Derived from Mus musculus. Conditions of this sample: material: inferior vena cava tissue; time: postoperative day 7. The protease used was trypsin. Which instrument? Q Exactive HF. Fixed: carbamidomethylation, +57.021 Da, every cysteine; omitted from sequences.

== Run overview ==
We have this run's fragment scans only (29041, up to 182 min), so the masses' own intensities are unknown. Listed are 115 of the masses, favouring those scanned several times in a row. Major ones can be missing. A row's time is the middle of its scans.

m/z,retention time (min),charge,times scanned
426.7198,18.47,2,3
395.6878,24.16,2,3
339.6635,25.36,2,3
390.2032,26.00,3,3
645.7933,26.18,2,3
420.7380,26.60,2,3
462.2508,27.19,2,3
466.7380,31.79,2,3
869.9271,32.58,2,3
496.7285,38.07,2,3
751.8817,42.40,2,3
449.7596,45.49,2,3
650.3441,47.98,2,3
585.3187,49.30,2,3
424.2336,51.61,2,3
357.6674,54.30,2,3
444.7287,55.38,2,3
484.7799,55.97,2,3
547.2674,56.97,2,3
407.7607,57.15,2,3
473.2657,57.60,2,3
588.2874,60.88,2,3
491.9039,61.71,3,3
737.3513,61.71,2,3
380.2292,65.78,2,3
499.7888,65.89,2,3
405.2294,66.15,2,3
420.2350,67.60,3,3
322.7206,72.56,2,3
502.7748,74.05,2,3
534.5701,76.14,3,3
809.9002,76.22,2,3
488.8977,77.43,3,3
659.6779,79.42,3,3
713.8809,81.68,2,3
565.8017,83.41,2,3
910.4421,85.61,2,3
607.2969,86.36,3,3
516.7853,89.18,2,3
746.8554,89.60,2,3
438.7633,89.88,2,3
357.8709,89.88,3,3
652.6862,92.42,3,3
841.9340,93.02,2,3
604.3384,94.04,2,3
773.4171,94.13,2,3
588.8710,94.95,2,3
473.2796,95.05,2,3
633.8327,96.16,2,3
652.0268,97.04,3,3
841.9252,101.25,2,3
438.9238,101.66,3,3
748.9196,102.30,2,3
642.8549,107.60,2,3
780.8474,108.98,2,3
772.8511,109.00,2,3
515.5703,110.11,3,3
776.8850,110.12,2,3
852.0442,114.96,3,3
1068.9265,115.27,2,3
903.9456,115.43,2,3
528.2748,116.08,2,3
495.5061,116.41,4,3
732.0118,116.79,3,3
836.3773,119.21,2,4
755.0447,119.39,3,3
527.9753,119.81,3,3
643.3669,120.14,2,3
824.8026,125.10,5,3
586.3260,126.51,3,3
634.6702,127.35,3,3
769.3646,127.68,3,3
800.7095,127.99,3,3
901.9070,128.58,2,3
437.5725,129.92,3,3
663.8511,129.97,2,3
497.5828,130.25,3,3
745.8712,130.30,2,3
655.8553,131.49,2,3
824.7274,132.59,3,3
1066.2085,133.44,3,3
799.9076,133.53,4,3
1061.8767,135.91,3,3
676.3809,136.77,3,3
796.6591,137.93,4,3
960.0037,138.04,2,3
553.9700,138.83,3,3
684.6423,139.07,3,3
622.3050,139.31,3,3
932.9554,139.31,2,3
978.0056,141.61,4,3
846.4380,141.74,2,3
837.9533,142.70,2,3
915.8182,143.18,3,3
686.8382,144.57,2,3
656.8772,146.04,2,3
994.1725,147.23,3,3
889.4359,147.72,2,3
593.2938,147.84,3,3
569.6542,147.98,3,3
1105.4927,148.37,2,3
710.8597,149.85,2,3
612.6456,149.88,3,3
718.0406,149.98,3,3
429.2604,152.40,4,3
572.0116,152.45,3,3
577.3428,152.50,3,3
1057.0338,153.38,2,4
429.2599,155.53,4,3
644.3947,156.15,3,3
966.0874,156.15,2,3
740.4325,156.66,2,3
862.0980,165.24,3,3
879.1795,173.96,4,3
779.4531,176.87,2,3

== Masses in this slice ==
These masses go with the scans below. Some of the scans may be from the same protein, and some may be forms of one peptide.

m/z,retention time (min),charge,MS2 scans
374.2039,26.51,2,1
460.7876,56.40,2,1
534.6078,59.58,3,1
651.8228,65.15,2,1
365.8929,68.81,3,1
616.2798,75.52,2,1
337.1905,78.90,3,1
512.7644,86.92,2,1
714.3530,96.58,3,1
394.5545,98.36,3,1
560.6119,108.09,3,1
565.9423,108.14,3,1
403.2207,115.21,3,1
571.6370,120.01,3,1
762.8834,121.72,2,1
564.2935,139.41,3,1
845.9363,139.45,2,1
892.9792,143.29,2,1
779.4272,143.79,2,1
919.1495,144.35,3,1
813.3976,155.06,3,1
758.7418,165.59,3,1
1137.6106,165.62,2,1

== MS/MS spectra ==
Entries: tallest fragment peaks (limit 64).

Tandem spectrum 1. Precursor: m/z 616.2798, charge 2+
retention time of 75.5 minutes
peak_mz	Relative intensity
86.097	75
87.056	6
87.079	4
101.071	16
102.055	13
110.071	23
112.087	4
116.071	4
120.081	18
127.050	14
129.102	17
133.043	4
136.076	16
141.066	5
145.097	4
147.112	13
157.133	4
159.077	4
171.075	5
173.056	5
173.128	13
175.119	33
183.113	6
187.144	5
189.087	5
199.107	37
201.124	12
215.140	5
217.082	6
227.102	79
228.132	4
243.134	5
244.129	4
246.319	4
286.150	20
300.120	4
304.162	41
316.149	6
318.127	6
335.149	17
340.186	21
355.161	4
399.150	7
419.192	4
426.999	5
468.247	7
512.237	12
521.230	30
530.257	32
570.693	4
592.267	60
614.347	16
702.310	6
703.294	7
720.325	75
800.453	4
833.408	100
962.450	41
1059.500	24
Peptide: GDPELQAWCR
P(correct): 99%
Protein: Polyunsaturated fatty acid lipoxygenase ALOX12 (Alox12, P39655)
Fragment assignments: 175.12 y1+, 335.15 y2+, 521.23 y3+, 592.27 y4+, 720.33 y5+, 833.41 y6+, 962.45 y7+, 1059.50 y8+, 530.26 y8++, 173.06 b2+, 399.15 b4+, 512.24 b5+, 318.13 y2-NH3+, 703.29 y5-NH3+, 199.11 internal PE-CO, 215.14 internal EL-CO, 227.10 internal PE, 243.13 internal EL, 340.19 internal PEL, 468.25 internal PELQ, 86.10 L/I immonium, 101.07 Q immonium, 102.06 E immonium, 112.09 R-NH3 immonium, 133.04 C(cam) immonium

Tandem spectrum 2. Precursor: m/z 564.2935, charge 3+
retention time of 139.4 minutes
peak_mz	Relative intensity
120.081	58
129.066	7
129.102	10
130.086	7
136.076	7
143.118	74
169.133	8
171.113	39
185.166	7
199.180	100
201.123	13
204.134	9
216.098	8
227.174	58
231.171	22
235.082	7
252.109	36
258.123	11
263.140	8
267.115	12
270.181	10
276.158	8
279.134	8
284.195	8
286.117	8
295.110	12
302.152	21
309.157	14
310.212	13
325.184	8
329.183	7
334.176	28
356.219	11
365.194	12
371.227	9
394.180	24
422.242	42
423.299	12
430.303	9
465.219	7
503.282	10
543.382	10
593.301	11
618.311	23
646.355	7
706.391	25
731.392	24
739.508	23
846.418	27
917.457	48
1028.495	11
Peptide: AVLSQFQADLDNLEK
P(correct): 99%
Protein: Polyunsaturated fatty acid lipoxygenase ALOX12 (Alox12, P39655)
Fragment assignments: 276.16 y2+, 503.28 y4+, 618.31 y5+, 731.39 y6+, 846.42 y7+, 917.46 y8+, 171.11 b2+, 284.20 b3+, 371.23 b4+, 646.36 b6+, 129.10 y1-H2O+, 130.09 y1-NH3+, 1028.50 y9-NH3+, 143.12 a2+, 329.18 internal LSQ, 120.08 F immonium

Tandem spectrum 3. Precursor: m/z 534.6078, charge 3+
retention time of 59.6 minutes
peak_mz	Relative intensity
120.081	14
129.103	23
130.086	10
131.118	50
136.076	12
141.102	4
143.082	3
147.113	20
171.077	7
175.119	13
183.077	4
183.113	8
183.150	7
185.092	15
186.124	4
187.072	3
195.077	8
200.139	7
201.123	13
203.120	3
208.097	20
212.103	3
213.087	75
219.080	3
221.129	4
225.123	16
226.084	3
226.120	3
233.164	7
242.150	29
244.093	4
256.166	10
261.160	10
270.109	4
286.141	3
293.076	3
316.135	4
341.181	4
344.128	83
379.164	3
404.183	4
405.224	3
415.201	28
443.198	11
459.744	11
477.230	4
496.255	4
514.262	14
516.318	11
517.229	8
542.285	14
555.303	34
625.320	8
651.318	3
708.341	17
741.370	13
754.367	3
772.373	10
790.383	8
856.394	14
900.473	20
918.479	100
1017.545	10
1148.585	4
Peptide: LQPDMVPLGHHTEK
P(correct): 99%
Protein: Polyunsaturated fatty acid lipoxygenase ALOX12 (Alox12, P39655)
Fragment assignments: 147.11 y1+, 514.26 y4+, 651.32 y5+, 708.34 y6+, 918.48 y8+, 459.74 y8++, 1017.55 y9+, 1148.59 y10+, 242.15 b2+, 129.10 y1-H2O+, 130.09 y1-NH3+, 496.26 y4-H2O+, 900.47 y8-H2O+, 225.12 b2-NH3+, 344.13 internal PDM, 405.22 internal PLGH, 443.20 internal PDMV, 542.29 internal PLGHH

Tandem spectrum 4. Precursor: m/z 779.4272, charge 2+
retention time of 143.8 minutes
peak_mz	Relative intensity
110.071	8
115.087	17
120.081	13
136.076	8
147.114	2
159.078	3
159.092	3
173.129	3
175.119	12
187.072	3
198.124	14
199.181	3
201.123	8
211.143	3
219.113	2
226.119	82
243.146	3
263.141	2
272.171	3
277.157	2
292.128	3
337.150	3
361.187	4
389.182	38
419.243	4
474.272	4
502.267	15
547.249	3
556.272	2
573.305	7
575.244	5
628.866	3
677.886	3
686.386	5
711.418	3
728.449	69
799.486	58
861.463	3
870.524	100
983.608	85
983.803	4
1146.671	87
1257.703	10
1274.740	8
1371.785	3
Peptide: GEPQYLAAPLVMLR
P(correct): 99%
Protein: Polyunsaturated fatty acid lipoxygenase ALOX12 (Alox12, P39655)
Fragment assignments: 175.12 y1+, 419.24 y3+, 728.45 y6+, 799.49 y7+, 870.52 y8+, 983.61 y9+, 1146.67 y10+, 1274.74 y11+, 1371.79 y12+, 187.07 b2+, 575.24 b5+, 711.42 y6-NH3+, 1257.70 y11-NH3+, 677.89 y12-NH3++, 159.08 a2+, 547.25 a5+, 198.12 internal PQ-CO, 211.14 internal PL, 226.12 internal PQ, 277.16 internal YL, 292.13 internal QY, 389.18 internal PQY, 502.27 internal PQYL, 573.31 internal PQYLA, 136.08 Y immonium

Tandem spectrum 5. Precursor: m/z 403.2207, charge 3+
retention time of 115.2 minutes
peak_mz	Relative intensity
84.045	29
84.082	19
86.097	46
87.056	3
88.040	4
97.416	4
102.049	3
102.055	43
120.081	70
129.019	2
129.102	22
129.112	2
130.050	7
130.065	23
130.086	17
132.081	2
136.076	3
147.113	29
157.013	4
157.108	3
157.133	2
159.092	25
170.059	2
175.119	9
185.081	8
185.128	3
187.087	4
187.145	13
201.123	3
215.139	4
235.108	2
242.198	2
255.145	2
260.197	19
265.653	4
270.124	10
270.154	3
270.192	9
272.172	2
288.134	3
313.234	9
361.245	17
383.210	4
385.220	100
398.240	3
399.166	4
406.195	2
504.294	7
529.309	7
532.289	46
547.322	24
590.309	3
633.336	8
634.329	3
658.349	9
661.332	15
Peptide: RLDFEWTLK
P(correct): 99%
Protein: Polyunsaturated fatty acid lipoxygenase ALOX12 (Alox12, P39655)
Fragment assignments: 147.11 y1+, 260.20 y2+, 361.25 y3+, 547.32 y4+, 270.19 b2+, 385.22 b3+, 532.29 b4+, 661.33 b5+, 129.10 y1-H2O+, 130.09 y1-NH3+, 529.31 y4-H2O+, 265.65 y4-NH3++, 129.11 a1+, 242.20 a2+, 504.29 a4+, 633.34 a5+, 187.15 internal TL-CO, 215.14 internal TL, 270.12 internal WT-H2O, 288.13 internal WT, 84.05 E-H2O immonium, 84.08 K-NH3 immonium, 86.10 L/I immonium, 88.04 D immonium, 102.06 E immonium, 120.08 F immonium, 159.09 W immonium

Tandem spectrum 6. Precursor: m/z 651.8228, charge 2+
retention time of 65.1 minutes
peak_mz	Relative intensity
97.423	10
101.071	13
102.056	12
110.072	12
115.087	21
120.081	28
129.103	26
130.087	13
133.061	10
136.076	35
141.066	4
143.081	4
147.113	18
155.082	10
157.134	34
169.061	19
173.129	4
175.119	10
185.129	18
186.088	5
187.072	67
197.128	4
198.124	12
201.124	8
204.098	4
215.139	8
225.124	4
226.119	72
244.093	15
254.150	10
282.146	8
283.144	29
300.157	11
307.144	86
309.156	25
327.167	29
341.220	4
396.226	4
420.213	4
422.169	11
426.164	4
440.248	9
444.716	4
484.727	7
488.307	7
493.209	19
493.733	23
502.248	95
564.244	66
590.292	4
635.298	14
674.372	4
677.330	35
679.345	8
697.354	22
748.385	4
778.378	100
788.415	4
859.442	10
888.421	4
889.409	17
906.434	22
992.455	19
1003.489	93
Peptide: EGLPQTIAADCK
P(correct): 99%
Protein: Polyunsaturated fatty acid lipoxygenase ALOX12 (Alox12, P39655)
Fragment assignments: 147.11 y1+, 307.14 y2+, 422.17 y3+, 493.21 y4+, 564.24 y5+, 677.33 y6+, 778.38 y7+, 906.43 y8+, 1003.49 y9+, 502.25 y9++, 187.07 b2+, 300.16 b3+, 129.10 y1-H2O+, 130.09 y1-NH3+, 888.42 y8-H2O+, 889.41 y8-NH3+, 444.72 y8-H2O++, 493.73 y9-NH3++, 169.06 b2-H2O+, 282.15 b3-H2O+, 102.06 a1+, 115.09 internal AA-CO, 143.08 internal AA, 157.13 internal IA-CO, 185.13 internal IA, 197.13 internal TI-H2O, 198.12 internal PQ-CO, 215.14 internal TI, 226.12 internal PQ, 309.16 internal PQT-H2O, 327.17 internal PQT, 396.23 internal GLPQ, 440.25 internal LPQT, 101.07 Q immonium

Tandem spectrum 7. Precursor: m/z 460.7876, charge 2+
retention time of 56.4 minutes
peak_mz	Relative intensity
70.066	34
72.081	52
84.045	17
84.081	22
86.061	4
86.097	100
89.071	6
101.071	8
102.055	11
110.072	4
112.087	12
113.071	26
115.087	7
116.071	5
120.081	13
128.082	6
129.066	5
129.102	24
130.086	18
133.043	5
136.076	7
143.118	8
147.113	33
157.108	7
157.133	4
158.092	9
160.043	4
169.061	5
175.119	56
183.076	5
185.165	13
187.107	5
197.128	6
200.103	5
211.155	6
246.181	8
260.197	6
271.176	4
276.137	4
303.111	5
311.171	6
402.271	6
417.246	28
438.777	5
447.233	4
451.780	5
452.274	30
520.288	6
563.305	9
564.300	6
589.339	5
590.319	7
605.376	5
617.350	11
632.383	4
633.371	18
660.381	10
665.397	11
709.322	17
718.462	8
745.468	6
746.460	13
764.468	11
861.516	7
Peptide: RVYTLLR
P(correct): 99%
Protein: Polyunsaturated fatty acid lipoxygenase ALOX12 (Alox12, P39655)
Fragment assignments: 175.12 y1+, 665.40 y5+, 764.47 y6+, 520.29 b4+, 633.37 b5+, 746.46 b6+, 157.11 y1-H2O+, 158.09 y1-NH3+, 271.18 y2-NH3+, 605.38 a5+, 718.46 a6+, 451.78 parent-H2O++, 452.27 parent-NH3++, 72.08 V immonium, 86.10 L/I immonium, 112.09 R-NH3 immonium, 136.08 Y immonium

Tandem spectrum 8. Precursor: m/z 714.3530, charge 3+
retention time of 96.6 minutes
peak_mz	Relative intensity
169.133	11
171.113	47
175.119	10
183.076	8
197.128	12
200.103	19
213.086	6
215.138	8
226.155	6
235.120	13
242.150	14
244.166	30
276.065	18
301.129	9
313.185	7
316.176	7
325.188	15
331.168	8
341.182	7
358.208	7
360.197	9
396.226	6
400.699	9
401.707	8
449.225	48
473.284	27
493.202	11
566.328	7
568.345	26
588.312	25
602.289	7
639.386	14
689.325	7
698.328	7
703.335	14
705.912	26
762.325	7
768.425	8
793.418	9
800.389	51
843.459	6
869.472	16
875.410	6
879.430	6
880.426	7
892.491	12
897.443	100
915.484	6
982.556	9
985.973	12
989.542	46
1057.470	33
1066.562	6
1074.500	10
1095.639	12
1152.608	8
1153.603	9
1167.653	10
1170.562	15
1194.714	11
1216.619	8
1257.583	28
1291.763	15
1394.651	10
Peptide: AVAQLTYHSLCPPDDLANR
P(correct): 99%
Protein: Polyunsaturated fatty acid lipoxygenase ALOX12 (Alox12, P39655)
Fragment assignments: 175.12 y1+, 360.20 y3+, 473.28 y4+, 588.31 y5+, 703.34 y6+, 800.39 y7+, 400.70 y7++, 897.44 y8+, 449.23 y8++, 1057.47 y9+, 1170.56 y10+, 1257.58 y11+, 1394.65 y12+, 985.97 y17++, 171.11 b2+, 242.15 b3+, 879.43 y8-H2O+, 566.33 b6-H2O+, 1066.56 b10-H2O+, 197.13 internal LT-H2O, 200.10 internal AQ, 213.09 internal PD, 215.14 internal LT, 301.13 internal YH, 313.19 internal AQL

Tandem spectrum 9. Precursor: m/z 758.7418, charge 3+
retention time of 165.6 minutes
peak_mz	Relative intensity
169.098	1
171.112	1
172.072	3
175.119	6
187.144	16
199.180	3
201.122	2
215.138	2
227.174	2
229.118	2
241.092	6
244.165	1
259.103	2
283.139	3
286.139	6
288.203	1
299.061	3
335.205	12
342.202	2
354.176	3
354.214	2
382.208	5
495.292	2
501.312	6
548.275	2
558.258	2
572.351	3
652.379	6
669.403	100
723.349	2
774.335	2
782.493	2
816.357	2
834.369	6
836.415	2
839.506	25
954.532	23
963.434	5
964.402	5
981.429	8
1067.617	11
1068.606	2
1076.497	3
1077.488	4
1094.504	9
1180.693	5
Peptide: NGSLFEADFILLDGIPANVIR
P(correct): 99%
Protein: Polyunsaturated fatty acid lipoxygenase ALOX12 (Alox12, P39655)
Fragment assignments: 175.12 y1+, 288.20 y2+, 501.31 y4+, 572.35 y5+, 669.40 y6+, 335.21 y6++, 782.49 y7+, 839.51 y8+, 954.53 y9+, 1067.62 y10+, 1180.69 y11+, 172.07 b2+, 259.10 b3+, 834.37 b8+, 981.43 b9+, 1094.50 b10+, 652.38 y6-NH3+, 241.09 b3-H2O+, 354.18 b4-H2O+, 816.36 b8-H2O+, 964.40 b9-NH3+, 1076.50 b10-H2O+, 1077.49 b10-NH3+, 169.10 internal PA, 171.11 internal GI, 199.18 internal IL-CO, 201.12 internal SL, 227.17 internal IL, 229.12 internal LD, 283.14 internal PAN, 286.14 internal LDG, 342.20 internal LLD, 382.21 internal PANV, 495.29 internal PANVI

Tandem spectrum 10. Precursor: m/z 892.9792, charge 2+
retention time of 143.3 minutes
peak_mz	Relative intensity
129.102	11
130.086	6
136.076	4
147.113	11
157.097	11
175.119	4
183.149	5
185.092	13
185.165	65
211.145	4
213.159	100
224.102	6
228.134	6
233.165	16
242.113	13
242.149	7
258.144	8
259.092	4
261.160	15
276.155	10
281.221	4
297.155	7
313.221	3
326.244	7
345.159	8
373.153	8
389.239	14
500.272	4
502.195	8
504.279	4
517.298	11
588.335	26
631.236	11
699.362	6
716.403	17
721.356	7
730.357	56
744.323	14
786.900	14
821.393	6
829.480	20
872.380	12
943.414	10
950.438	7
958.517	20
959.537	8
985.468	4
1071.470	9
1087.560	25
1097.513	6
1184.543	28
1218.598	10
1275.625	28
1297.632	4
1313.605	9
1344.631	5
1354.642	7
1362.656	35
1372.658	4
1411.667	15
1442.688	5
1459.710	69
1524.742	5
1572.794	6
Peptide: LVLPSGMEELQAQLEK
P(correct): 99%
Protein: Polyunsaturated fatty acid lipoxygenase ALOX12 (Alox12, P39655)
Fragment assignments: 147.11 y1+, 276.16 y2+, 389.24 y3+, 517.30 y4+, 588.34 y5+, 829.48 y7+, 958.52 y8+, 1087.56 y9+, 1218.60 y10+, 1275.63 y11+, 1362.66 y12+, 1459.71 y13+, 730.36 y13++, 1572.79 y14+, 786.90 y14++, 213.16 b2+, 326.24 b3+, 129.10 y1-H2O+, 130.09 y1-NH3+, 258.14 y2-H2O+, 500.27 y4-NH3+, 699.36 y6-NH3+, 1442.69 y13-NH3+, 721.36 y13-H2O++, 185.17 a2+, 157.10 internal PS-CO, 183.15 internal LP-CO, 185.09 internal PS, 211.15 internal LP, 224.10 internal PSG-H2O, 242.11 internal PSG, 242.15 internal LQ, 259.09 internal EE, 373.15 internal PSGM, 502.20 internal PSGME, 631.24 internal PSGMEE
Probably co-isolated: LFIGGLSFETTDESLR, 2+, precursor 892.96. Ions: 175.12 y1+, 261.16 b2+, 504.28 y4+, 950.44 y8+, 1097.51 y9+, 1184.54 y10+, 1297.63 y11+, 1354.64 y12+, 1411.67 y13+

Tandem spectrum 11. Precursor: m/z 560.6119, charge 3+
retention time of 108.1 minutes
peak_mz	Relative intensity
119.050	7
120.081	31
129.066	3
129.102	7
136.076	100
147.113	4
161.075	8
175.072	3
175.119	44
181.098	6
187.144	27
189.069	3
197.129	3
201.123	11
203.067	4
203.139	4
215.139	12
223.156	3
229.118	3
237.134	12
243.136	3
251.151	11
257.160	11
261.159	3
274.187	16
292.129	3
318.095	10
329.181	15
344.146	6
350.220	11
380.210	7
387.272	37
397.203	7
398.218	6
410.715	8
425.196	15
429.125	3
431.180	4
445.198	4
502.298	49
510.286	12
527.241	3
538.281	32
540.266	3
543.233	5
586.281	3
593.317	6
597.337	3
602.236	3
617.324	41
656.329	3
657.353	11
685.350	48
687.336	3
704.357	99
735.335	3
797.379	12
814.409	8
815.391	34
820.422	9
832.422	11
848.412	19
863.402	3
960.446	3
Peptide: GMVHLFYQSDDIVR
P(correct): 99%
Protein: Polyunsaturated fatty acid lipoxygenase ALOX12 (Alox12, P39655)
Fragment assignments: 175.12 y1+, 274.19 y2+, 387.27 y3+, 502.30 y4+, 617.32 y5+, 704.36 y6+, 832.42 y7+, 189.07 b2+, 425.20 b4+, 538.28 b5+, 685.35 b6+, 848.41 b7+, 257.16 y2-NH3+, 687.34 y6-NH3+, 814.41 y7-H2O+, 815.39 y7-NH3+, 161.08 a2+, 397.20 a4+, 510.29 a5+, 657.35 a6+, 820.42 a7+, 175.07 internal SD-CO, 201.12 internal DI-CO, 203.07 internal SD, 223.16 internal HL-CO, 229.12 internal DI, 237.13 internal VH, 251.15 internal HL, 261.16 internal LF, 292.13 internal YQ, 318.10 internal SDD, 344.15 internal DDI, 350.22 internal VHL, 398.22 internal HLF, 431.18 internal SDDI, 120.08 F immonium, 136.08 Y immonium

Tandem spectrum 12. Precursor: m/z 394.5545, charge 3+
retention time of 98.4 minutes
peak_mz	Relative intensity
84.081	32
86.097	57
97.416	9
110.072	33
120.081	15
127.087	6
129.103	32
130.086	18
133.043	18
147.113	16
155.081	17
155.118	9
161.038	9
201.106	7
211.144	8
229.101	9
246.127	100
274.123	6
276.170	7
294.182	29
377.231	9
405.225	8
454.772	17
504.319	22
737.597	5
Peptide: CLPGLHPIFK
P(correct): 90%
Protein: Polyunsaturated fatty acid lipoxygenase ALOX12 (Alox12, P39655)
Fragment assignments: 147.11 y1+, 294.18 y2+, 504.32 y4+, 454.77 y8++, 274.12 b2+, 129.10 y1-H2O+, 130.09 y1-NH3+, 276.17 y2-H2O+, 133.04 a1+, 246.13 a2+, 127.09 internal PG-CO, 155.08 internal PG, 211.14 internal LP, 405.23 internal PGLH, 84.08 K-NH3 immonium, 86.10 L/I immonium, 110.07 H immonium, 120.08 F immonium

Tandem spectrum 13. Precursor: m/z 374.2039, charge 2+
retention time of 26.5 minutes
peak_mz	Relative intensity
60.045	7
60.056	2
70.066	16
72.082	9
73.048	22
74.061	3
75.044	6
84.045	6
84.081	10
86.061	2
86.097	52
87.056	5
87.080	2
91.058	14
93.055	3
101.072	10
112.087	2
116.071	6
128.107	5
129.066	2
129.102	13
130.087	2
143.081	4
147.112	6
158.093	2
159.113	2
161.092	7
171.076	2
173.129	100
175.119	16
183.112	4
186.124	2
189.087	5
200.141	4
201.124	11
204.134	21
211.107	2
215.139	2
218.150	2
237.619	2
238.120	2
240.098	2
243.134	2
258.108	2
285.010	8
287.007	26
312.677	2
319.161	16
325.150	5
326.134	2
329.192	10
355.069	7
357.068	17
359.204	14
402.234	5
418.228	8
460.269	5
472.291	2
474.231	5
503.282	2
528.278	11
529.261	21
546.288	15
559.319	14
Peptide: STSLPSR
P(correct): 80%
Could also be: SIQVDGK isolated at M+1, probability 10%
Protein: Polyunsaturated fatty acid lipoxygenase ALOX12 (Alox12, P39655), if the peptide is right
Fragment assignments for the leading candidate: 175.12 y1+, 359.20 y3+, 472.29 y4+, 559.32 y5+, 189.09 b2+, 158.09 y1-NH3+, 171.08 b2-H2O+, 258.11 b3-H2O+, 60.05 a1+, 161.09 a2+, 70.07 P immonium, 74.06 T immonium, 86.10 L/I immonium, 112.09 R-NH3 immonium

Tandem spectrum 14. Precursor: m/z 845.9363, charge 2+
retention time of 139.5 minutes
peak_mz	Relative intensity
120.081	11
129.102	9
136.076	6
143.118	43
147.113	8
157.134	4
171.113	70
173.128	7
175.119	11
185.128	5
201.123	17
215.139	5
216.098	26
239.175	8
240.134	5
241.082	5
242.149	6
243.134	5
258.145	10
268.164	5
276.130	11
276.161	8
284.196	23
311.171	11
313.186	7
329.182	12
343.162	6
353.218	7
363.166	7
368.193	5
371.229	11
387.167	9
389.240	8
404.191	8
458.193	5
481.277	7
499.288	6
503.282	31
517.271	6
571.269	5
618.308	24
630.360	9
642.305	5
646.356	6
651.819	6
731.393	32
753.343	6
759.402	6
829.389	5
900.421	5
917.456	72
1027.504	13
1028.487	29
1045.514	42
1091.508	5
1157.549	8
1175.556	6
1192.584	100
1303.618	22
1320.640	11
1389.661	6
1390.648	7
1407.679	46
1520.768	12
Same neutral mass as scan 2, in a different charge state and at about the same time. The peaks in common include that scan's b2+, b3+, b4+, b6+, y4+, y5+, y6+ and y8+.
Peptide: AVLSQFQADLDNLEK
P(correct): 99%
Protein: Polyunsaturated fatty acid lipoxygenase ALOX12 (Alox12, P39655)
Fragment assignments: 147.11 y1+, 389.24 y3+, 503.28 y4+, 618.31 y5+, 731.39 y6+, 917.46 y8+, 1045.51 y9+, 1192.58 y10+, 1320.64 y11+, 1407.68 y12+, 1520.77 y13+, 171.11 b2+, 284.20 b3+, 371.23 b4+, 499.29 b5+, 646.36 b6+, 129.10 y1-H2O+, 258.15 y2-H2O+, 829.39 y7-NH3+, 900.42 y8-NH3+, 1027.50 y9-H2O+, 1028.49 y9-NH3+, 1175.56 y10-NH3+, 1303.62 y11-NH3+, 651.82 y11-H2O++, 1389.66 y12-H2O+, 1390.65 y12-NH3+, 353.22 b4-H2O+, 481.28 b5-H2O+, 143.12 a2+, 173.13 internal LS-CO, 201.12 internal LS, 215.14 internal LE-CO, 216.10 internal SQ, 243.13 internal LE, 311.17 internal LSQ-H2O, 329.18 internal LSQ, 343.16 internal LDN, 363.17 internal SQF, 120.08 F immonium
Probably co-isolated: IAQLEEELEEEQSNMELLNDR, 3+, precursor 844.73. Ions: 175.12 y1+, 185.13 b2+, 313.19 b3+, 404.19 y3+, 517.27 y4+, 630.36 y5+, 759.40 y6+, 1091.51 y9+

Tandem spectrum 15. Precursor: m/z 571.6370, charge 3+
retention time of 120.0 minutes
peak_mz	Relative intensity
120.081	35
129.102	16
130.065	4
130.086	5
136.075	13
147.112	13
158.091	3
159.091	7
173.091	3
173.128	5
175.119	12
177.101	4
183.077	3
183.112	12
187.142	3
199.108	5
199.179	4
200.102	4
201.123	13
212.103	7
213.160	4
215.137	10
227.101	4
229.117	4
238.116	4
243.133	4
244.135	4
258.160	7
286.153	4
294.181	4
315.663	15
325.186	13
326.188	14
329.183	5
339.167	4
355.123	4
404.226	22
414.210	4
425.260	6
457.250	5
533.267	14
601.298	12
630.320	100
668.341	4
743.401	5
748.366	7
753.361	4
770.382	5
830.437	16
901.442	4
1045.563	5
Peptide: WVQGEGILSLPEGTAR
P(correct): 99%
Protein: Polyunsaturated fatty acid lipoxygenase ALOX12 (Alox12, P39655)
Fragment assignments: 175.12 y1+, 404.23 y4+, 533.27 y5+, 630.32 y6+, 315.66 y6++, 743.40 y7+, 830.44 y8+, 286.15 b2+, 414.21 b3+, 770.38 b7+, 158.09 y1-NH3+, 753.36 b7-NH3+, 258.16 a2+, 173.09 internal TA, 173.13 internal LS-CO, 183.11 internal LS-H2O, 199.11 internal PE-CO, 201.12 internal LS, 227.10 internal PE, 159.09 W immonium

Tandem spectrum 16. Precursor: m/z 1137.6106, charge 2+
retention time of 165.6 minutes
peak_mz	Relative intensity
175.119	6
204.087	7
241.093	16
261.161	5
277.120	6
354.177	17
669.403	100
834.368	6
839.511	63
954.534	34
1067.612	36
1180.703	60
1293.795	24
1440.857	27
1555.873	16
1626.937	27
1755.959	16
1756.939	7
Same neutral mass as scan 9, in a different charge state and at about the same time. The peaks in common include scan 9's b8+, y1+, y6+, y8+, y9+, y10+ and y11+.
Peptide: NGSLFEADFILLDGIPANVIR
P(correct): 99%
Protein: Polyunsaturated fatty acid lipoxygenase ALOX12 (Alox12, P39655)
Fragment assignments: 175.12 y1+, 669.40 y6+, 839.51 y8+, 954.53 y9+, 1067.61 y10+, 1180.70 y11+, 1293.80 y12+, 1440.86 y13+, 1555.87 y14+, 1626.94 y15+, 1755.96 y16+, 834.37 b8+, 241.09 b3-H2O+, 354.18 b4-H2O+, 261.16 internal LF, 277.12 internal FE

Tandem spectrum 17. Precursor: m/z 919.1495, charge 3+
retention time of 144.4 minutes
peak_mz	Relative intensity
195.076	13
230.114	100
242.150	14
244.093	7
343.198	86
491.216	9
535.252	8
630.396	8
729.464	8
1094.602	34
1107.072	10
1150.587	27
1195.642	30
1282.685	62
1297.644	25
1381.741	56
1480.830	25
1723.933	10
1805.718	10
Peptide: TQLISDGGIFDQVVSTGGGGHVQLLTR
P(correct): 90%
Protein: Polyunsaturated fatty acid lipoxygenase ALOX12 (Alox12, P39655)
Fragment assignments: 630.40 y5+, 729.46 y6+, 1094.60 y11+, 1195.64 y12+, 1282.69 y13+, 1381.74 y14+, 1480.83 y15+, 1723.93 y17+, 1107.07 y22++, 1150.59 y23++, 230.11 b2+, 343.20 b3+, 242.15 internal QL, 244.09 internal DQ

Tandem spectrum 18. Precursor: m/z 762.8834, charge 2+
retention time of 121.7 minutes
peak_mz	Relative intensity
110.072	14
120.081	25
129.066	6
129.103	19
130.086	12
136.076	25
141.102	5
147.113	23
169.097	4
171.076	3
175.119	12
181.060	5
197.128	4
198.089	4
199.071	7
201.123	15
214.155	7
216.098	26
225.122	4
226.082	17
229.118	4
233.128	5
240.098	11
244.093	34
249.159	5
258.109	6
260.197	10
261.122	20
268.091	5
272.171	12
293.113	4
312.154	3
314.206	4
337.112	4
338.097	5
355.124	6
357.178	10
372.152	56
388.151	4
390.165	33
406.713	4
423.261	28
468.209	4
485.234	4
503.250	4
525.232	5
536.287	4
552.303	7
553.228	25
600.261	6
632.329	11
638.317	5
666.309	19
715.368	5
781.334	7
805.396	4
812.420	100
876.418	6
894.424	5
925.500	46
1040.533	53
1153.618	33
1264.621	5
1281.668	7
Peptide: NEQLDLPYEYLK
P(correct): 99%
Protein: Polyunsaturated fatty acid lipoxygenase ALOX12 (Alox12, P39655)
Fragment assignments: 147.11 y1+, 260.20 y2+, 423.26 y3+, 552.30 y4+, 715.37 y5+, 812.42 y6+, 406.71 y6++, 925.50 y7+, 1040.53 y8+, 1153.62 y9+, 1281.67 y10+, 244.09 b2+, 372.15 b3+, 485.23 b4+, 600.26 b5+, 129.10 y1-H2O+, 130.09 y1-NH3+, 632.33 y10-H2O++, 226.08 b2-H2O+, 355.12 b3-NH3+, 468.21 b4-NH3+, 216.10 a2+, 201.12 internal LD-CO, 229.12 internal LD, 233.13 internal PY-CO, 240.10 internal EQ-H2O, 258.11 internal EQ, 261.12 internal PY, 293.11 internal YE, 357.18 internal QLD, 390.17 internal PYE, 503.25 internal LPYE, 553.23 internal PYEY, 666.31 internal PYEYL, 136.08 Y immonium

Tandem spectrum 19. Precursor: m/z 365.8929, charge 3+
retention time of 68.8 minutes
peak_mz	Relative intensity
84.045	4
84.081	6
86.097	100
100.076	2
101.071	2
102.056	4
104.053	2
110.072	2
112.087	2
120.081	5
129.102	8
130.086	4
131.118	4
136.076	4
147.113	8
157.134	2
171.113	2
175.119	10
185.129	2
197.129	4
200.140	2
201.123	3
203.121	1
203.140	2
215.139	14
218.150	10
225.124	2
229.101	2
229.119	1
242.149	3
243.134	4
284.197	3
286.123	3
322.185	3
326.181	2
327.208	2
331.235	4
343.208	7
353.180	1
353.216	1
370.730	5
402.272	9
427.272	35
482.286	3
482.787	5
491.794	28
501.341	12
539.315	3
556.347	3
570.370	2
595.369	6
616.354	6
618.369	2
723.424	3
Peptide: LELQLRPAR
P(correct): 99%
Protein: Polyunsaturated fatty acid lipoxygenase ALOX12 (Alox12, P39655)
Fragment assignments: 175.12 y1+, 343.21 y3+, 370.73 y6++, 427.27 y7++, 491.79 y8++, 243.13 b2+, 326.18 y3-NH3+, 482.29 y4-NH3+, 595.37 y5-NH3+, 723.42 y6-NH3+, 482.79 y8-H2O++, 225.12 b2-H2O+, 215.14 a2+, 242.15 internal LQ, 84.05 E-H2O immonium, 86.10 L/I immonium, 101.07 Q immonium, 102.06 E immonium, 112.09 R-NH3 immonium

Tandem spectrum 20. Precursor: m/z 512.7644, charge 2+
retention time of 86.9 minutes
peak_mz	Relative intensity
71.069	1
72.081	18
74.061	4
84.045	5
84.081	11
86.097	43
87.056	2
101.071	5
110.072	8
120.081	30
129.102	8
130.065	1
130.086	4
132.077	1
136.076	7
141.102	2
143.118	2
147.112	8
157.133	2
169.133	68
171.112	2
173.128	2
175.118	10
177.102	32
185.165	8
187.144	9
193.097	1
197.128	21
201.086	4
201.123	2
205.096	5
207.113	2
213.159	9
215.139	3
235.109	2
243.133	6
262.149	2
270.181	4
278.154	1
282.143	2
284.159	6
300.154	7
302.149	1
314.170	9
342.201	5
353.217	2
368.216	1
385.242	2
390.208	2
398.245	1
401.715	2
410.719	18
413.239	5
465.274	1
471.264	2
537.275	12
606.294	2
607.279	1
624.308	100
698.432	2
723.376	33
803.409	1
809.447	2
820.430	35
Peptide: GFPVSFQSR
P(correct): 99%
Protein: Polyunsaturated fatty acid lipoxygenase ALOX12 (Alox12, P39655)
Fragment assignments: 175.12 y1+, 262.15 y2+, 390.21 y3+, 537.28 y4+, 624.31 y5+, 723.38 y6+, 820.43 y7+, 410.72 y7++, 205.10 b2+, 302.15 b3+, 606.29 y5-H2O+, 607.28 y5-NH3+, 803.41 y7-NH3+, 401.72 y7-H2O++, 177.10 a2+, 169.13 internal PV-CO, 197.13 internal PV, 207.11 internal SF-CO, 235.11 internal SF, 284.16 internal PVS, 72.08 V immonium, 84.05 Q-NH3 immonium, 101.07 Q immonium, 120.08 F immonium

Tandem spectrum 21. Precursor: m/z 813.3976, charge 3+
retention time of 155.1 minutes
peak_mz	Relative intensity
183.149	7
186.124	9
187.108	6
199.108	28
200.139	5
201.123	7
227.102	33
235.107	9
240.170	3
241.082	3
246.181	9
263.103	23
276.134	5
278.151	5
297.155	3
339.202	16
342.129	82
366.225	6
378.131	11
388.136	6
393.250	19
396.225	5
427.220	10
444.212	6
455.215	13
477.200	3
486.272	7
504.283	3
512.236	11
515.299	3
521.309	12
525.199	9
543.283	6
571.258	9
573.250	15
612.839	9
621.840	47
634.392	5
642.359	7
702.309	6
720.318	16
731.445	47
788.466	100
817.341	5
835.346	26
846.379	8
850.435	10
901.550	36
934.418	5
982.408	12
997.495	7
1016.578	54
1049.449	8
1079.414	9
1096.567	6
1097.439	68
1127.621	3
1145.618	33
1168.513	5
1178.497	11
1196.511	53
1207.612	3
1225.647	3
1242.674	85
Peptide: GKEEEFDFDVPEDLGPLQFVK
P(correct): 99%
Protein: Polyunsaturated fatty acid lipoxygenase ALOX12 (Alox12, P39655)
Fragment assignments: 246.18 y2+, 393.25 y3+, 521.31 y4+, 634.39 y5+, 731.45 y6+, 366.23 y6++, 788.47 y7+, 901.55 y8+, 1016.58 y9+, 1145.62 y10+, 1242.67 y11+, 621.84 y11++, 186.12 b2+, 444.21 b4+, 573.25 b5+, 720.32 b6+, 835.35 b7+, 982.41 b8+, 1097.44 b9+, 1196.51 b10+, 504.28 y4-NH3+, 1225.65 y11-NH3+, 612.84 y11-H2O++, 297.16 b3-H2O+, 702.31 b6-H2O+, 817.34 b7-H2O+, 1178.50 b10-H2O+, 1168.51 a10+, 199.11 internal PE-CO, 227.10 internal PE, 235.11 internal FD-CO, 263.10 internal FD, 276.13 internal QF, 339.20 internal PLQ, 342.13 internal PED, 378.13 internal DFD, 388.14 internal EEE, 396.23 internal GPLQ, 455.22 internal PEDL, 477.20 internal DFDV, 486.27 internal PLQF, 512.24 internal PEDLG, 525.20 internal FDFD

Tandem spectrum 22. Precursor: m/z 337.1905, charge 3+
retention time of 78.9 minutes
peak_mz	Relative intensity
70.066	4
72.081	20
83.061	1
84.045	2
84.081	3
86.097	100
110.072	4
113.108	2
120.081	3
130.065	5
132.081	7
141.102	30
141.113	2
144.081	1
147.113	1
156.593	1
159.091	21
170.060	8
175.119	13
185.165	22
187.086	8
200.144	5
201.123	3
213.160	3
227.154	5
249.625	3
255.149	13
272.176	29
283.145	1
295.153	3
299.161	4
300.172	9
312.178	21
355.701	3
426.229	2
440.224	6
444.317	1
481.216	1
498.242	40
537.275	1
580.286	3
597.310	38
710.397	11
Peptide: LWLVGEHR
P(correct): 95%
Protein: Polyunsaturated fatty acid lipoxygenase ALOX12 (Alox12, P39655)
Fragment assignments: 175.12 y1+, 312.18 y2+, 156.59 y2++, 498.24 y4+, 249.63 y4++, 597.31 y5+, 299.16 y5++, 710.40 y6+, 355.70 y6++, 300.17 b2+, 295.15 y2-NH3+, 481.22 y4-NH3+, 580.29 y5-NH3+, 440.22 y7-NH3++, 272.18 a2+, 185.17 internal LV-CO, 213.16 internal LV, 72.08 V immonium, 84.05 E-H2O immonium, 86.10 L/I immonium, 110.07 H immonium, 159.09 W immonium

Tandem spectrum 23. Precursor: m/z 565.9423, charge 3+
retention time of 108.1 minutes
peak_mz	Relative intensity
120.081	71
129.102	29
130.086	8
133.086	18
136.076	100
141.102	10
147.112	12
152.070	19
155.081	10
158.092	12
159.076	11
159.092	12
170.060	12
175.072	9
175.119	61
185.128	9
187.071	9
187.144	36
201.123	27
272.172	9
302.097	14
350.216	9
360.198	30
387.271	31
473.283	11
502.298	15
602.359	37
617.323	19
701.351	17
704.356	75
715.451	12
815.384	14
Relative to scan 11, this peptide measures about 15.99 Da heavier. Recurring here: scan 11's y1+, y3+, y4+, y5+ and y6+.
Peptide: GM(+15.99)VHLFYQSDDIVR
P(correct): 90%
Protein: Polyunsaturated fatty acid lipoxygenase ALOX12 (Alox12, P39655)
Fragment assignments: 175.12 y1+, 387.27 y3+, 502.30 y4+, 617.32 y5+, 704.36 y6+, 158.09 y1-NH3+, 815.38 y7-NH3+, 350.22 internal VHL, 120.08 F immonium, 136.08 Y immonium

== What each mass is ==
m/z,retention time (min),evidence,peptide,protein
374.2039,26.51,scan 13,STSLPSR (uncertain),"Alox12, if the peptide is right"
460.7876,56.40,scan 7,RVYTLLR,Alox12
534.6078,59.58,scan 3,LQPDMVPLGHHTEK,Alox12
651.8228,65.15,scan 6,EGLPQTIAADCK,Alox12
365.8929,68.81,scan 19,LELQLRPAR,Alox12
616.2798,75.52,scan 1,GDPELQAWCR,Alox12
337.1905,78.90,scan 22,LWLVGEHR,Alox12
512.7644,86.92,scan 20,GFPVSFQSR,Alox12
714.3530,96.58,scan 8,AVAQLTYHSLCPPDDLANR,Alox12
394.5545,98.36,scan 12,CLPGLHPIFK,Alox12
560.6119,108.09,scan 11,GMVHLFYQSDDIVR,Alox12
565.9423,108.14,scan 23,GM(+15.99)VHLFYQSDDIVR,Alox12
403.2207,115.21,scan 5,RLDFEWTLK,Alox12
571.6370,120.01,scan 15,WVQGEGILSLPEGTAR,Alox12
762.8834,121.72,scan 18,NEQLDLPYEYLK,Alox12
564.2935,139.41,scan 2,AVLSQFQADLDNLEK,Alox12
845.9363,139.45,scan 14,AVLSQFQADLDNLEK,Alox12
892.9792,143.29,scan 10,LVLPSGMEELQAQLEK,Alox12
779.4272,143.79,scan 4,GEPQYLAAPLVMLR,Alox12
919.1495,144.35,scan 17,TQLISDGGIFDQVVSTGGGGHVQLLTR,Alox12
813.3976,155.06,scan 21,GKEEEFDFDVPEDLGPLQFVK,Alox12
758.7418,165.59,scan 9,NGSLFEADFILLDGIPANVIR,Alox12
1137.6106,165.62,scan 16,NGSLFEADFILLDGIPANVIR,Alox12

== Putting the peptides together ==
- Scans 1, 2, 3, 4, 5, 6, 7, 8, 9, 10, 11, 12, 14, 15, 16, 17, 18, 19, 20, 21, 22 and 23: 19 peptides of Polyunsaturated fatty acid lipoxygenase ALOX12 (Alox12, P39655). These scans cover residues 24-31, 35-64, 99-114, 146-157, 171-179, 189-195, 251-266, 270-304, 378-387, 405-450, 477-500, 514-522, 600-613, 622-636 and 642-653 of its 663 residues. Scan 13 may belong here too.